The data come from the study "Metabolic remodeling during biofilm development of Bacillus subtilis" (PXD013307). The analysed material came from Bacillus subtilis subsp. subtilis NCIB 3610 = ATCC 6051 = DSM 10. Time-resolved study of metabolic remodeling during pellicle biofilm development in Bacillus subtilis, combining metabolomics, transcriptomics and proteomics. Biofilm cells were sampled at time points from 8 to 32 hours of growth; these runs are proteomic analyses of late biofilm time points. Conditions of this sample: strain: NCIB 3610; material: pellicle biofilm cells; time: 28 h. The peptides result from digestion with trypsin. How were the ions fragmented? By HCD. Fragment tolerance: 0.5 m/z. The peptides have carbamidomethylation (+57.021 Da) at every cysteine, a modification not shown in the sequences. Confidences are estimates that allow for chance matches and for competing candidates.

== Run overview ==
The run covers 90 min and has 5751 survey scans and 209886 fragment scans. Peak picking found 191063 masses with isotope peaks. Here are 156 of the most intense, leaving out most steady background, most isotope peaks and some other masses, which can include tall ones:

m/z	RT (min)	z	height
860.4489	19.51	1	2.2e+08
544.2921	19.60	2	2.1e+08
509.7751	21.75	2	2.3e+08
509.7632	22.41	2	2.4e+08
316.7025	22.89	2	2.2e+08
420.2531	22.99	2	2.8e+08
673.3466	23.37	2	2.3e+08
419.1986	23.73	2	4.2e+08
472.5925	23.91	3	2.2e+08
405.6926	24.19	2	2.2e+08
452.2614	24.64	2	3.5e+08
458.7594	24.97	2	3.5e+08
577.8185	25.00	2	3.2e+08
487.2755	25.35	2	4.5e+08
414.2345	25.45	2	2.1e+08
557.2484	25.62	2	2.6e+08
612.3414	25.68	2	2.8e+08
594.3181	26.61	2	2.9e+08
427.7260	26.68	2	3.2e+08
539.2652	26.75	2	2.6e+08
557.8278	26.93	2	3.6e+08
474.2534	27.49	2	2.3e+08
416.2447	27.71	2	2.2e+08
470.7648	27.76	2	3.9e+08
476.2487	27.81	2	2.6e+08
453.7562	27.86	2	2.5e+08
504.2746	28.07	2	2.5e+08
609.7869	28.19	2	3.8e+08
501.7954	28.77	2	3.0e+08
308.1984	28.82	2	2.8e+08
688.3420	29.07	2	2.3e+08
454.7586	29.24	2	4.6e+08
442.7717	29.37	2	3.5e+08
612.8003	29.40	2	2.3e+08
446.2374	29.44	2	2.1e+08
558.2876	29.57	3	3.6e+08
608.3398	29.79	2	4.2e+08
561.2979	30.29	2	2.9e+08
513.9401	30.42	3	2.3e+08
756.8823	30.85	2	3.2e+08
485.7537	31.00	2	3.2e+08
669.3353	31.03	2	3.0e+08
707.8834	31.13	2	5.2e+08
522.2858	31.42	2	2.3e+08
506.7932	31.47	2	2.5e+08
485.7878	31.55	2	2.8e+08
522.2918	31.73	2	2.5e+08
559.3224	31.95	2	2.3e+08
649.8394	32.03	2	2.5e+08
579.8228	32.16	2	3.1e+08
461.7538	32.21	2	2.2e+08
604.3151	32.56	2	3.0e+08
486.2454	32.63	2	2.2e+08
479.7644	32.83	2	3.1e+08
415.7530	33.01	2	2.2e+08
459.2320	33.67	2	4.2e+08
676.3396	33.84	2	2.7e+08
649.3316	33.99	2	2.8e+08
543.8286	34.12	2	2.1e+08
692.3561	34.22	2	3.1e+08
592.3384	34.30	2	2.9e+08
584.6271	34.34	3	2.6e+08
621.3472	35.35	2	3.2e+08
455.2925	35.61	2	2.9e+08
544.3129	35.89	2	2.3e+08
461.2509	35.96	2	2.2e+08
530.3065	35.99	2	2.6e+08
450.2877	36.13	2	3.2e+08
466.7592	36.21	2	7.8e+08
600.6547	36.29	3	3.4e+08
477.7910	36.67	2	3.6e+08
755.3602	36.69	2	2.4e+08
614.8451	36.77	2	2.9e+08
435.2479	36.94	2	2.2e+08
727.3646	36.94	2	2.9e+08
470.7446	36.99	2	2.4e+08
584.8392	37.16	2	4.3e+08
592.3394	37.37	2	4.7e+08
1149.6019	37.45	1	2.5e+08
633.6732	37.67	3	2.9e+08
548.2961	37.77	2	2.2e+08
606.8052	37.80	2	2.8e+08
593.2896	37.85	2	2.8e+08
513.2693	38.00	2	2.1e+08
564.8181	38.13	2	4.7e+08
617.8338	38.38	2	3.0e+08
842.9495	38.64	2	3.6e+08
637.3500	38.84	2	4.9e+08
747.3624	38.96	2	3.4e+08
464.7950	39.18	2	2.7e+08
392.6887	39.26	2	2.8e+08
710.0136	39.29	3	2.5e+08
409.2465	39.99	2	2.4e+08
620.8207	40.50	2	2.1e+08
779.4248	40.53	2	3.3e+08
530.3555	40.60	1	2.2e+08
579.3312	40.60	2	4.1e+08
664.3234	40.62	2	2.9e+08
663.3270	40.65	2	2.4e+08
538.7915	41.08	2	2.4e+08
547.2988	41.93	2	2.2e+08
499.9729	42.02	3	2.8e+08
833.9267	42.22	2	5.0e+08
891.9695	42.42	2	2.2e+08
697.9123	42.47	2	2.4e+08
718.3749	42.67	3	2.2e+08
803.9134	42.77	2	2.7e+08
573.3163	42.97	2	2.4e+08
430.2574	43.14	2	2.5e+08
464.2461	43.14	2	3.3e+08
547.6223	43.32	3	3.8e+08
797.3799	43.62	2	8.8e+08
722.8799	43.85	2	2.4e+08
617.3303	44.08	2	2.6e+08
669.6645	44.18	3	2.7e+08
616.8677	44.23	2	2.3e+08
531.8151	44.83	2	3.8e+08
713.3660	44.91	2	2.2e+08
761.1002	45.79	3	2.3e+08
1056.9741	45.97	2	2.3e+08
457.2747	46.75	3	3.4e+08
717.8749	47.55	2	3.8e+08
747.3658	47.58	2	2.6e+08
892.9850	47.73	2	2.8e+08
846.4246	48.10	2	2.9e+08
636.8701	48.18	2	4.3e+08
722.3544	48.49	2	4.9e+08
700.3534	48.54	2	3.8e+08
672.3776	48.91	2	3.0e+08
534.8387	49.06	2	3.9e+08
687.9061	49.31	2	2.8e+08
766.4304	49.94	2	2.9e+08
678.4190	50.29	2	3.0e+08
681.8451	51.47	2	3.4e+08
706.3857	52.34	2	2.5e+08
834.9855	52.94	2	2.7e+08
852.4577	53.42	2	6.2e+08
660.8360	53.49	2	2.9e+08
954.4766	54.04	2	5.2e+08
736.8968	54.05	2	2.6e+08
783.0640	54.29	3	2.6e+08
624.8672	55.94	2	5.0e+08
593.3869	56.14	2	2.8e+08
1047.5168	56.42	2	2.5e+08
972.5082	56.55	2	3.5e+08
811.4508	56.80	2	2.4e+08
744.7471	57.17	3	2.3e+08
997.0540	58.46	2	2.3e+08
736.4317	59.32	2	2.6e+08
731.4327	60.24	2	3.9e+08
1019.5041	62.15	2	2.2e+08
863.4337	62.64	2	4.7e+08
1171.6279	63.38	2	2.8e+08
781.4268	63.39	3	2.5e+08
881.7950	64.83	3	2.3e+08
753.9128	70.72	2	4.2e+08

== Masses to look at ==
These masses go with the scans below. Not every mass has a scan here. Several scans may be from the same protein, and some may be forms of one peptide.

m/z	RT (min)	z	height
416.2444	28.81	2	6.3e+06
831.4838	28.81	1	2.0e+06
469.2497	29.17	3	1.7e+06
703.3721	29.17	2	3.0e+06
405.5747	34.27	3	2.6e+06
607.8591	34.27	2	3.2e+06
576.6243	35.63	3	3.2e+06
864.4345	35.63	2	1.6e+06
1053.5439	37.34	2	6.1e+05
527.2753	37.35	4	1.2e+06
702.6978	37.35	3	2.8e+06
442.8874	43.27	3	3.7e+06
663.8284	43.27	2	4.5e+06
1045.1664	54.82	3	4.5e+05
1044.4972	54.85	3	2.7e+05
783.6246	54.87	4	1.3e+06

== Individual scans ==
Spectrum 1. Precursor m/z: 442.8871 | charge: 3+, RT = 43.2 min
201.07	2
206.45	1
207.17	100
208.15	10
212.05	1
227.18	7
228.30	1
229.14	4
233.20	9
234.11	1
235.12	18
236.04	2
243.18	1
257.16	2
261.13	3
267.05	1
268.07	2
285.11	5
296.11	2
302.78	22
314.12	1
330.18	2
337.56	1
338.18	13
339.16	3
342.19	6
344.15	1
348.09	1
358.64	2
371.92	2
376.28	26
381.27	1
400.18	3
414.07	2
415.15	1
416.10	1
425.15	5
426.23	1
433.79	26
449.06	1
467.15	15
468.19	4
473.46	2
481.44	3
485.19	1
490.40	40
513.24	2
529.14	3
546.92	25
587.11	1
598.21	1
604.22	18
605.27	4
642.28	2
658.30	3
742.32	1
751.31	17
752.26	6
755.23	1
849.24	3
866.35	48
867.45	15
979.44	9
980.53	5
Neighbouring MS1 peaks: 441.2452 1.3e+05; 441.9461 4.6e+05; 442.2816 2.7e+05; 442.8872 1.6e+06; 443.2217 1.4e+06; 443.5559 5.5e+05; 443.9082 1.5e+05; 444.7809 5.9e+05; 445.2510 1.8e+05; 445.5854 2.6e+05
Interpreted peaks: 338.18 y2, 467.15 y3, 604.22 y4, 302.78 y4(2+), 751.31 y5, 376.28 y5(2+), 866.35 y6, 433.79 y6(2+), 979.44 y7, 490.40 y7(2+), 546.92 y8(2+), 235.12 b2, 207.17 a2, 468.19 y3 iso1, 605.27 y4 iso1, 752.26 y5 iso1, 867.45 y6 iso1, 980.53 y7 iso1
Putative IDs:
* SFIIDFHEYR - 0.99

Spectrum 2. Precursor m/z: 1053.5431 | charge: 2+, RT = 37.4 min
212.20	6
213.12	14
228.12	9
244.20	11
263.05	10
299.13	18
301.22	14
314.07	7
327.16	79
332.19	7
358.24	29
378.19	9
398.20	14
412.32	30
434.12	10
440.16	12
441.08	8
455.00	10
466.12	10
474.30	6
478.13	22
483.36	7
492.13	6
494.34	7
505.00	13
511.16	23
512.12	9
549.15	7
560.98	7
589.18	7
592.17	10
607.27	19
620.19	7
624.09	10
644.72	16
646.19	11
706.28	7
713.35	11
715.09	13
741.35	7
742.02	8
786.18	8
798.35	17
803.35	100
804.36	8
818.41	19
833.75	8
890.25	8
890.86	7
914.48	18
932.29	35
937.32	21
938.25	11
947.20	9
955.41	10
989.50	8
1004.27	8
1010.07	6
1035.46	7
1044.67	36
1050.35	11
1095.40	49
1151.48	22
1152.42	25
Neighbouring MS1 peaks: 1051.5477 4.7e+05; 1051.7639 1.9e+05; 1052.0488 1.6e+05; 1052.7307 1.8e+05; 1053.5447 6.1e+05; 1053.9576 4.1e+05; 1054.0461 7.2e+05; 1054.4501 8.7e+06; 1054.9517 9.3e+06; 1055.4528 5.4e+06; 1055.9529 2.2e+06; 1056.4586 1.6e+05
Interpreted peaks: 478.13 y4, 937.32 y8, 1050.35 y9, 1151.48 y10, 644.72 y11(2+), 713.35 y12(2+), 798.35 y14(2+), 833.75 y15(2+), 890.86 y16(2+), 213.12 b2, 327.16 b3, 440.16 b4, 511.16 b5, 818.41 b8, 955.41 b9, 589.18 y5-H2O, 494.34 b5-NH3, 299.13 a3, 412.32 a4, 483.36 a5, 607.27 b6-NH3 or y5, 1044.67 precursor-H2O(2+), 512.12 b5 iso1, 938.25 y8 iso1
Putative IDs:
* VLNIAIGHHTLGCIESSER - 0.99

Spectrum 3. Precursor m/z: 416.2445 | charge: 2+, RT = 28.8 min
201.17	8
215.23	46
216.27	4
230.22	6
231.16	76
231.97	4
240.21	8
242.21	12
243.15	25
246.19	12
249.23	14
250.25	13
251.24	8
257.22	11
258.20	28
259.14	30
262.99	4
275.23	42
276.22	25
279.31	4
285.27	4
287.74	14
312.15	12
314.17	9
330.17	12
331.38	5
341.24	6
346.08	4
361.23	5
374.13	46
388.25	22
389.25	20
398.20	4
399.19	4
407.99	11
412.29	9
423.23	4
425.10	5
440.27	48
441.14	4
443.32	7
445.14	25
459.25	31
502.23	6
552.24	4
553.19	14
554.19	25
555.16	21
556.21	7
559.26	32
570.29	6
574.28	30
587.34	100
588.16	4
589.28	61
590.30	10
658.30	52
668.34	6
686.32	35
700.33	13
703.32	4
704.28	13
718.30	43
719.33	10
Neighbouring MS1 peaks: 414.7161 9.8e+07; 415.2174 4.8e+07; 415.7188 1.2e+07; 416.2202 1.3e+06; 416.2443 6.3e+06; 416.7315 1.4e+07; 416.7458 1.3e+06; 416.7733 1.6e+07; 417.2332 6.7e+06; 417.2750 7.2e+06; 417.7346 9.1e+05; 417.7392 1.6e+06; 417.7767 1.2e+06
Interpreted peaks: 502.23 y4, 589.28 y5, 718.30 y6, 243.15 b2, 330.17 b3, 443.32 b4, 258.20 y2-H2O, 312.15 b3-H2O, 425.10 b4-H2O, 215.23 a2, 590.30 y5 iso1, 719.33 y6 iso1
Putative IDs:
* LESLIEK - 0.95

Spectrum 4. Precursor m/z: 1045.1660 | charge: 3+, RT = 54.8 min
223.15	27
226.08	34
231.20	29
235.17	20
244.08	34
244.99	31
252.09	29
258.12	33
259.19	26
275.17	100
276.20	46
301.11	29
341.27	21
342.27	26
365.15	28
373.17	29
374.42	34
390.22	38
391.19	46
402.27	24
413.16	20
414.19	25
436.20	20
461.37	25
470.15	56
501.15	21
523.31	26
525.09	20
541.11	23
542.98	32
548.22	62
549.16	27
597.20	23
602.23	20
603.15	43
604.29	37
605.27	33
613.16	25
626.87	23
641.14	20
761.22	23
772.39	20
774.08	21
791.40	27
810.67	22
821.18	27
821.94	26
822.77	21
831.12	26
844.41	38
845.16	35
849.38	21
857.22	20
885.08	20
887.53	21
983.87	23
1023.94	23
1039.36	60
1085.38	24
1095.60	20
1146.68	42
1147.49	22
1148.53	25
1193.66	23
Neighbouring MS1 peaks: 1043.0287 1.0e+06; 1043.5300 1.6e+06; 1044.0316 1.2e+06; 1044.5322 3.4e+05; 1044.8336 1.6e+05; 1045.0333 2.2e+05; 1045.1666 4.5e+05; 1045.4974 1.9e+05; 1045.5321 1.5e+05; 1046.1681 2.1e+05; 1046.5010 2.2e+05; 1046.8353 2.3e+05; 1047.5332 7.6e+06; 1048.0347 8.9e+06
Interpreted peaks: 275.17 y2, 390.22 y3, 461.37 y4, 548.22 y5, 791.40 y14(2+), 391.19 b3, 641.14 b5, 857.22 b7, 844.41 b14(2+), 1023.94 b17(2+), 258.12 b2-H2O, 373.17 b3-H2O or y3-NH3, 549.16 y5 iso1
Putative IDs:
* KFDSYSEYFGVINHIMDSTSYVSADKK selected as M+2 - 0.98

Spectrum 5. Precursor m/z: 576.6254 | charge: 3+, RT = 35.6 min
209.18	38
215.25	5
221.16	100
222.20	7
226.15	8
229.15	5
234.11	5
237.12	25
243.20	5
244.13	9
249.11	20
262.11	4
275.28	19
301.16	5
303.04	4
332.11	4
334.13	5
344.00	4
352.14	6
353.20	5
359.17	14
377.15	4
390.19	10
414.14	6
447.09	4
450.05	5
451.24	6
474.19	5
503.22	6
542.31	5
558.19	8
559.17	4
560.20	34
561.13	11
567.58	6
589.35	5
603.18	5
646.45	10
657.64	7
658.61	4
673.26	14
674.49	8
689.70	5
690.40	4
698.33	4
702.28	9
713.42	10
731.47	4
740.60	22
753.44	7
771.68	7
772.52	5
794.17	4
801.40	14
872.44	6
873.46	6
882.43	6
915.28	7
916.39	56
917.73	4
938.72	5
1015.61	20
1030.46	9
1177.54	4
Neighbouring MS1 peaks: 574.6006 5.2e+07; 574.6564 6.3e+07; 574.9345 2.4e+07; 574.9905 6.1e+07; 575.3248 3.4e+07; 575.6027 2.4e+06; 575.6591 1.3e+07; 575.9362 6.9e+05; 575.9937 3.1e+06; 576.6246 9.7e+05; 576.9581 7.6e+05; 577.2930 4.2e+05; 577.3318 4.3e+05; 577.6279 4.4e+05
Interpreted peaks: 275.28 y2, 390.19 y3, 503.22 y4, 560.20 y5, 673.26 y6, 801.40 y7, 1030.46 y9, 1177.54 y10, 589.35 y10(2+), 646.45 y11(2+), 689.70 y12(2+), 740.60 y13(2+), 249.11 b2, 698.33 b6, 542.31 y5-H2O, 332.11 b3-H2O, 221.16 a2, 561.13 y5 iso1
Putative IDs:
* TFTSNFDNQIGLDKK - 0.99

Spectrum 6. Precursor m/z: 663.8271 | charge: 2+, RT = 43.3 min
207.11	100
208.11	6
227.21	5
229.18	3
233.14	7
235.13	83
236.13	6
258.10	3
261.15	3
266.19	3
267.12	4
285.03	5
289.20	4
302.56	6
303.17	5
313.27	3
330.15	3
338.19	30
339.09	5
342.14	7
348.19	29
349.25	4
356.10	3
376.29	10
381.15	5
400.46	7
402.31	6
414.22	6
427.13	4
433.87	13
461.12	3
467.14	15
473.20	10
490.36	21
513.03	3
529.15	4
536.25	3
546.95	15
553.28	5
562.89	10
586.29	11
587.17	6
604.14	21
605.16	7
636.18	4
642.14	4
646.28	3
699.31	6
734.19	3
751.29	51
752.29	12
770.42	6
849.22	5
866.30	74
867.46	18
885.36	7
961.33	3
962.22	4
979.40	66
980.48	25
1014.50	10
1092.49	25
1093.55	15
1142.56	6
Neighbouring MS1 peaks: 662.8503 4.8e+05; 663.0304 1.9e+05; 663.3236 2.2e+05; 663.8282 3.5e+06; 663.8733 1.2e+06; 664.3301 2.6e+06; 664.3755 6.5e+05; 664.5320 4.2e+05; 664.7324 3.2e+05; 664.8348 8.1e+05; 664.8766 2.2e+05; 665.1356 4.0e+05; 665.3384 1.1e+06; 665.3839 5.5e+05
The same neutral mass as scan 1, at another charge and at about the same time. Recurring here: scan 1's y4, y5, y5(2+), y6, y6(2+), y7, y7(2+) and y8(2+).
Interpreted peaks: 338.19 y2, 467.14 y3, 604.14 y4, 751.29 y5, 376.29 y5(2+), 866.30 y6, 433.87 y6(2+), 979.40 y7, 490.36 y7(2+), 1092.49 y8, 546.95 y8(2+), 235.13 b2, 348.19 b3, 461.12 b4, 586.29 y4-H2O, 734.19 y5-NH3, 849.22 y6-NH3, 330.15 b3-H2O, 207.11 a2, 605.16 y4 iso1, 752.29 y5 iso1, 867.46 y6 iso1, 980.48 y7 iso1, 1093.55 y8 iso1
Putative IDs:
* SFIIDFHEYR - 0.99

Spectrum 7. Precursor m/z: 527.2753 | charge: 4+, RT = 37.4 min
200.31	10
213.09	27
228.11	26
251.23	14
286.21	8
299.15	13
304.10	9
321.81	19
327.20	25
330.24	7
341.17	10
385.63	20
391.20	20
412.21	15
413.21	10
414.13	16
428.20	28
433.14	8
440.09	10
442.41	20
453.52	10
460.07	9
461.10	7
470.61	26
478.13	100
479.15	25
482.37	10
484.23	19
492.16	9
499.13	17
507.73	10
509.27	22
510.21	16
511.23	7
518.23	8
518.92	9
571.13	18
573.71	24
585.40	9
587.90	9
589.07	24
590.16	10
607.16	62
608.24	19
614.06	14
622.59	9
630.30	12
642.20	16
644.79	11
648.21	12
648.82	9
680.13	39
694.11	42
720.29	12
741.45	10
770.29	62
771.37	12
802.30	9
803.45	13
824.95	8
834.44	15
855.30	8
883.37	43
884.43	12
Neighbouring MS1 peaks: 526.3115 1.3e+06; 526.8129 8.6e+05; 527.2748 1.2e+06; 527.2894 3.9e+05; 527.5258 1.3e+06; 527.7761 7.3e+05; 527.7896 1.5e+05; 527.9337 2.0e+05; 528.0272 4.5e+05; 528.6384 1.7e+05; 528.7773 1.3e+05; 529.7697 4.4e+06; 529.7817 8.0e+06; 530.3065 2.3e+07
The same neutral mass as scan 2, in a different charge state and at about the same time. Recurring here: scan 2's b2, b3, b5 and y4.
Interpreted peaks: 304.10 y2, 391.20 y3, 478.13 y4, 607.16 y5, 720.29 y6, 213.09 b2, 327.20 b3, 511.23 b5, 585.40 b11(2+), 614.06 b12(2+), 694.11 b13(2+), 286.21 y2-H2O, 824.95 y15-H2O(2+), 299.15 a3, 412.21 a4, 644.79 y11(2+) or b18(3+), 479.15 y4 iso1, 608.24 y5 iso1
Putative IDs:
* VLNIAIGHHTLGCIESSER - 0.99

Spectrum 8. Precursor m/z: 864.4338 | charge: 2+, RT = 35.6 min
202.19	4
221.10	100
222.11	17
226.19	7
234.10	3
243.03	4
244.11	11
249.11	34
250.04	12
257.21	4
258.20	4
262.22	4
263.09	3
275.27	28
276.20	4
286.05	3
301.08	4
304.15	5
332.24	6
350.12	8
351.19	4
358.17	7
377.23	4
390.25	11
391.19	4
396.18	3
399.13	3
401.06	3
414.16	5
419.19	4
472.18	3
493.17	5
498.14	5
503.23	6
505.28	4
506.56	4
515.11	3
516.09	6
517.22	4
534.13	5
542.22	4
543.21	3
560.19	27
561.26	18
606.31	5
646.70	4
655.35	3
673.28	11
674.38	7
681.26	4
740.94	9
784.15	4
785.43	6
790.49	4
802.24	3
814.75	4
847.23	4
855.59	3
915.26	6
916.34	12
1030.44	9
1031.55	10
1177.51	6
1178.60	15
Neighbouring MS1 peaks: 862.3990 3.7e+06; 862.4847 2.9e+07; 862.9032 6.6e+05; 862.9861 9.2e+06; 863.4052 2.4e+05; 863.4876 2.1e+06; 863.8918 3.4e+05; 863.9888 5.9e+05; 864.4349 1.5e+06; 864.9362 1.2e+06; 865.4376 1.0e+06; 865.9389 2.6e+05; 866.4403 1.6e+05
Same neutral mass as scan 5, in a different charge state and at about the same time. Shared peaks include scan 5's b2, y2, y3, y4, y5, y6, y9 and y10.
Interpreted peaks: 275.27 y2, 390.25 y3, 503.23 y4, 560.19 y5, 673.28 y6, 1030.44 y9, 1177.51 y10, 249.11 b2, 350.12 b3, 257.21 y2-H2O, 542.22 y5-H2O, 655.35 y6-H2O, 419.19 b4-H2O, 534.13 b5-NH3, 681.26 b6-NH3, 221.10 a2, 391.19 y3 iso1
Putative IDs:
* TFTSNFDNQIGLDKK - 0.99

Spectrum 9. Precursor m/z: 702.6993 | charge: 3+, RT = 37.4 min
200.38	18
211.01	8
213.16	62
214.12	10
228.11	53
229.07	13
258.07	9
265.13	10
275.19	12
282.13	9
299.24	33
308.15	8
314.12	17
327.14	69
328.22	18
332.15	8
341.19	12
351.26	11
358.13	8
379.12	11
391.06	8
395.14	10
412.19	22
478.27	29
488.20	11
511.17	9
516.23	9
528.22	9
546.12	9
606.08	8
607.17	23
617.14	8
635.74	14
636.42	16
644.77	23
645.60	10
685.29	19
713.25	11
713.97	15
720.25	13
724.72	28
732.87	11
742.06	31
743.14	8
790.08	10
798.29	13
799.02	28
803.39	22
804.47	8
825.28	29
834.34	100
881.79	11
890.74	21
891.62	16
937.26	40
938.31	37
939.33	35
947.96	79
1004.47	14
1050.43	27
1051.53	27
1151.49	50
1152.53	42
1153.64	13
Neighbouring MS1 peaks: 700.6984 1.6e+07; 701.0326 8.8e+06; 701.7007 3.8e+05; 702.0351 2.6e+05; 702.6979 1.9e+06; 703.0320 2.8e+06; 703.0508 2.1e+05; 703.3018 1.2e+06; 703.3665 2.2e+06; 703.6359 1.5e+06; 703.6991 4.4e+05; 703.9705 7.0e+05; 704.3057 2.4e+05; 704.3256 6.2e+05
Same neutral mass as scan 7, at another charge and at about the same time. Recurring here: that scan's b2, b3, b5, y3, y5 and y6.
Interpreted peaks: 391.06 y3, 607.17 y5, 720.25 y6, 937.26 y8, 1050.43 y9, 1151.49 y10, 713.25 y12(2+), 742.06 y13(2+), 798.29 y14(2+), 834.34 y15(2+), 890.74 y16(2+), 947.96 y17(2+), 1004.47 y18(2+), 213.16 b2, 327.14 b3, 511.17 b5, 299.24 a3, 478.27 y4 or b9(2+), 644.77 y11(2+) or b18(3+), 1152.53 y10 iso1
Putative IDs:
* VLNIAIGHHTLGCIESSER - 0.99

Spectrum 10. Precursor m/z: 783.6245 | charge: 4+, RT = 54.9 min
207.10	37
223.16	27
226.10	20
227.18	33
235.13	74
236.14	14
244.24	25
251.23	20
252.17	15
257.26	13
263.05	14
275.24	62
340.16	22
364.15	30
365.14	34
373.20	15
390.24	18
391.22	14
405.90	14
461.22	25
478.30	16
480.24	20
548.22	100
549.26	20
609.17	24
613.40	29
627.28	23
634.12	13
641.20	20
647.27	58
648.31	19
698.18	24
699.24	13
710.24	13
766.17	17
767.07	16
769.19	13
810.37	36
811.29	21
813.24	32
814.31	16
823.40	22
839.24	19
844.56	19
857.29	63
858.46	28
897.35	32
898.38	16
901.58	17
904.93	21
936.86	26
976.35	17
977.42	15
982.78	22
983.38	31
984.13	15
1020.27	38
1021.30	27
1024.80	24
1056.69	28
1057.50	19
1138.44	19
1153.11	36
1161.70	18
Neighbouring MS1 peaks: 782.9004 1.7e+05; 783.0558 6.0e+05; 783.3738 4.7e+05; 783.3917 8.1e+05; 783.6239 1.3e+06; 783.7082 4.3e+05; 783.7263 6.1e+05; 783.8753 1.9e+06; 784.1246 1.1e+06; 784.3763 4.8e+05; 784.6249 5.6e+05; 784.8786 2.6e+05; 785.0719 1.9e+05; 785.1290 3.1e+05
Interpreted peaks: 275.24 y2, 390.24 y3, 461.22 y4, 548.22 y5, 647.27 y6, 810.37 y7, 897.35 y8, 904.93 y16(2+), 983.38 y18(2+), 1056.69 y19(2+), 1138.44 y20(2+), 478.30 b4, 641.20 b5, 365.14 b6(2+), 857.29 b7, 1020.27 b8, 844.56 b14(2+), 1161.70 b20(2+), 710.24 b6-H2O, 839.24 b7-H2O, 373.20 b3-H2O or y3-NH3, 549.26 y5 iso1, 648.31 y6 iso1, 811.29 y7 iso1, 858.46 b7 iso1, 898.38 y8 iso1, 1021.30 b8 iso1
Putative IDs:
* KFDSYSEYFGVINHIMDSTSYVSADKK - 0.98

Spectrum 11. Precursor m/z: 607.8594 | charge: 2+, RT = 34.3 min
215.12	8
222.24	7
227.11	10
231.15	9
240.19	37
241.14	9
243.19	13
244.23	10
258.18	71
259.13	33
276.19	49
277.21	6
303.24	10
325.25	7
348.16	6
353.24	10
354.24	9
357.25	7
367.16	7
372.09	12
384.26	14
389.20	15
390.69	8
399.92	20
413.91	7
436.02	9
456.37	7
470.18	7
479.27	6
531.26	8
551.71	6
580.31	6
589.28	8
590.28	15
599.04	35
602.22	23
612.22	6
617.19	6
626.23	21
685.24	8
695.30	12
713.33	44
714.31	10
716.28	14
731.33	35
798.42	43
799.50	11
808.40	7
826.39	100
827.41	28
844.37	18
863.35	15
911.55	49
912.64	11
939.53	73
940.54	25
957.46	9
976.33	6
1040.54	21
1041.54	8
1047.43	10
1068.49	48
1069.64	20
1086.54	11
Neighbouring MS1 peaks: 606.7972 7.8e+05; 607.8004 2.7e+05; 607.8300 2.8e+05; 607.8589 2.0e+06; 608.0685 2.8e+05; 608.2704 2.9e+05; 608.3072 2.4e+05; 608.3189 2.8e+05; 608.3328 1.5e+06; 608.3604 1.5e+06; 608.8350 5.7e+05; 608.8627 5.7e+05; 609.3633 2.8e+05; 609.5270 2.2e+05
Relative to scan 3, this peptide measures about 383.23 Da heavier. Shared peaks include scan 3's y5. Shifted by that mass: scan 3's b2 to 626.23 (b5 here), b3 to 713.33 (b6 here), b4 to 826.39 (b7 here).
Interpreted peaks: 276.19 y2, 389.20 y3, 589.28 y5, 384.26 b3, 626.23 b5, 713.33 b6, 357.25 b6(2+), 826.39 b7, 413.91 b7(2+), 939.53 b8, 1068.49 b9, 372.09 y3-NH3, 367.16 b3-NH3, 479.27 b4-H2O, 695.30 b6-H2O, 808.40 b7-H2O, 599.04 precursor-H2O(2+), 714.31 b6 iso1, 827.41 b7 iso1, 940.54 b8 iso1, 1069.64 b9 iso1
Putative IDs:
* INRLESLIEK - 0.99

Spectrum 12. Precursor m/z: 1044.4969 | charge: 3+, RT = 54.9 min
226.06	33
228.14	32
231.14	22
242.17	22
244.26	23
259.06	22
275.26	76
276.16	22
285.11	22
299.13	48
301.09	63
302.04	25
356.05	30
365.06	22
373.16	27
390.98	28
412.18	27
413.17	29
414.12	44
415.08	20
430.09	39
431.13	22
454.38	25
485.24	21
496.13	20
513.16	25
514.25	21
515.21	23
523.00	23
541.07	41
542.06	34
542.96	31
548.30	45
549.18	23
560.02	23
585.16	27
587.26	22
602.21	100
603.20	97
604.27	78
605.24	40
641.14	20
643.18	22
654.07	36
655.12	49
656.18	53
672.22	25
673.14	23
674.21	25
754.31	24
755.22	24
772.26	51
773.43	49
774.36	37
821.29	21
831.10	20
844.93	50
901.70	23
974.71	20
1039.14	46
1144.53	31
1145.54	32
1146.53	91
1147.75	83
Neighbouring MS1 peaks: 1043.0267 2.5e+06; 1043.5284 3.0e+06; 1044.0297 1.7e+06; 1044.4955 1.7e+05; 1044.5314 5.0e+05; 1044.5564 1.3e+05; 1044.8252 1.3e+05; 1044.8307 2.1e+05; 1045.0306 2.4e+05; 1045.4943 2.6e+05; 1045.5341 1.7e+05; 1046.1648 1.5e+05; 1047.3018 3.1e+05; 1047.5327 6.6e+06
Same neutral mass as scan 10, at another charge and at about the same time. Recurring here: that scan's b5, b6(2+), y2 and y5.
Interpreted peaks: 275.26 y2, 548.30 y5, 641.14 b5, 365.06 b6(2+), 259.06 b2-NH3, 373.16 b3-H2O or y3-NH3
Putative IDs:
* KFDSYSEYFGVINHIMDSTSYVSADKK - 0.90

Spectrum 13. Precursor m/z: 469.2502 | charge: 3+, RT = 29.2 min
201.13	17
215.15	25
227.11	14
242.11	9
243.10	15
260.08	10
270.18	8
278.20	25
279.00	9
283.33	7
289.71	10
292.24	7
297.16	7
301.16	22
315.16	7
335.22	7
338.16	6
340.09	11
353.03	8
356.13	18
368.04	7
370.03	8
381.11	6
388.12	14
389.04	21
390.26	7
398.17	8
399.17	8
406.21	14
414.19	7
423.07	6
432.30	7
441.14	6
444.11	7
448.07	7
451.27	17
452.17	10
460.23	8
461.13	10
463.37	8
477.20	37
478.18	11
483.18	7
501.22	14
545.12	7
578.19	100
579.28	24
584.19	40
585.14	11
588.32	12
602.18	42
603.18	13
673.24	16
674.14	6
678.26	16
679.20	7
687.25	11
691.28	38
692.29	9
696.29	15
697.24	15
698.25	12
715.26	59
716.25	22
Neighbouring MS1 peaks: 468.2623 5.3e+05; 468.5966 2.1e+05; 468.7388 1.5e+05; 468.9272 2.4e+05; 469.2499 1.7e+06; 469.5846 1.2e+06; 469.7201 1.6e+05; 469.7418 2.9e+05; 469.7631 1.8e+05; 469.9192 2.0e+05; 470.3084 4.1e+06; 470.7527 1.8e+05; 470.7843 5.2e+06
Interpreted peaks: 278.20 y2, 406.21 y3, 477.20 y4, 578.19 y5, 289.71 y5(2+), 691.28 y6, 315.16 b3, 444.11 b4, 602.18 b6, 715.26 b7, 260.08 y2-H2O, 388.12 y3-H2O, 297.16 b3-H2O, 483.18 b5-H2O, 584.19 b6-H2O, 697.24 b7-H2O, 501.22 b5 or b10(2+), 478.18 y4 iso1, 579.28 y5 iso1, 585.14 b6-H2O iso1, 603.18 b6 iso1, 692.29 y6 iso1, 716.25 b7 iso1
Putative IDs:
* KGEEGTLLTAQMK - 0.99

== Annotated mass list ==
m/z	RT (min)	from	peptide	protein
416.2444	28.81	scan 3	LESLIEK	yydB
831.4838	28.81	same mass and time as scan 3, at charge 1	LESLIEK	yydB
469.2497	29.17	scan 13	KGEEGTLLTAQMK	yydB
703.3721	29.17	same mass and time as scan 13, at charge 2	KGEEGTLLTAQMK	yydB
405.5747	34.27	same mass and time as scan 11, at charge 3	INRLESLIEK	yydB
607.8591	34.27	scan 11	INRLESLIEK	yydB
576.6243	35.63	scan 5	TFTSNFDNQIGLDKK	yydB
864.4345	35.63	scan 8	TFTSNFDNQIGLDKK	yydB
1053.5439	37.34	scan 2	VLNIAIGHHTLGCIESSER	yydB
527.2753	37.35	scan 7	VLNIAIGHHTLGCIESSER	yydB
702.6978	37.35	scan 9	VLNIAIGHHTLGCIESSER	yydB
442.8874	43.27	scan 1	SFIIDFHEYR	yydB
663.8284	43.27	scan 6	SFIIDFHEYR	yydB
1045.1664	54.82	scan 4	KFDSYSEYFGVINHIMDSTSYVSADKK selected as M+2	yydB
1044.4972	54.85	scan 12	KFDSYSEYFGVINHIMDSTSYVSADKK	yydB
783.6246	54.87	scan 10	KFDSYSEYFGVINHIMDSTSYVSADKK	yydB

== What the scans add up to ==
- Scans 1, 2, 3, 4, 5, 6, 7, 8, 9, 10, 11, 12 and 13: 7 peptides of Uncharacterized metallophosphoesterase-like protein YydB (yydB, Q45600). These scans cover residues 168-180, 197-215, 314-323, 339-348, 353-367 and 380-406 of its 481 residues.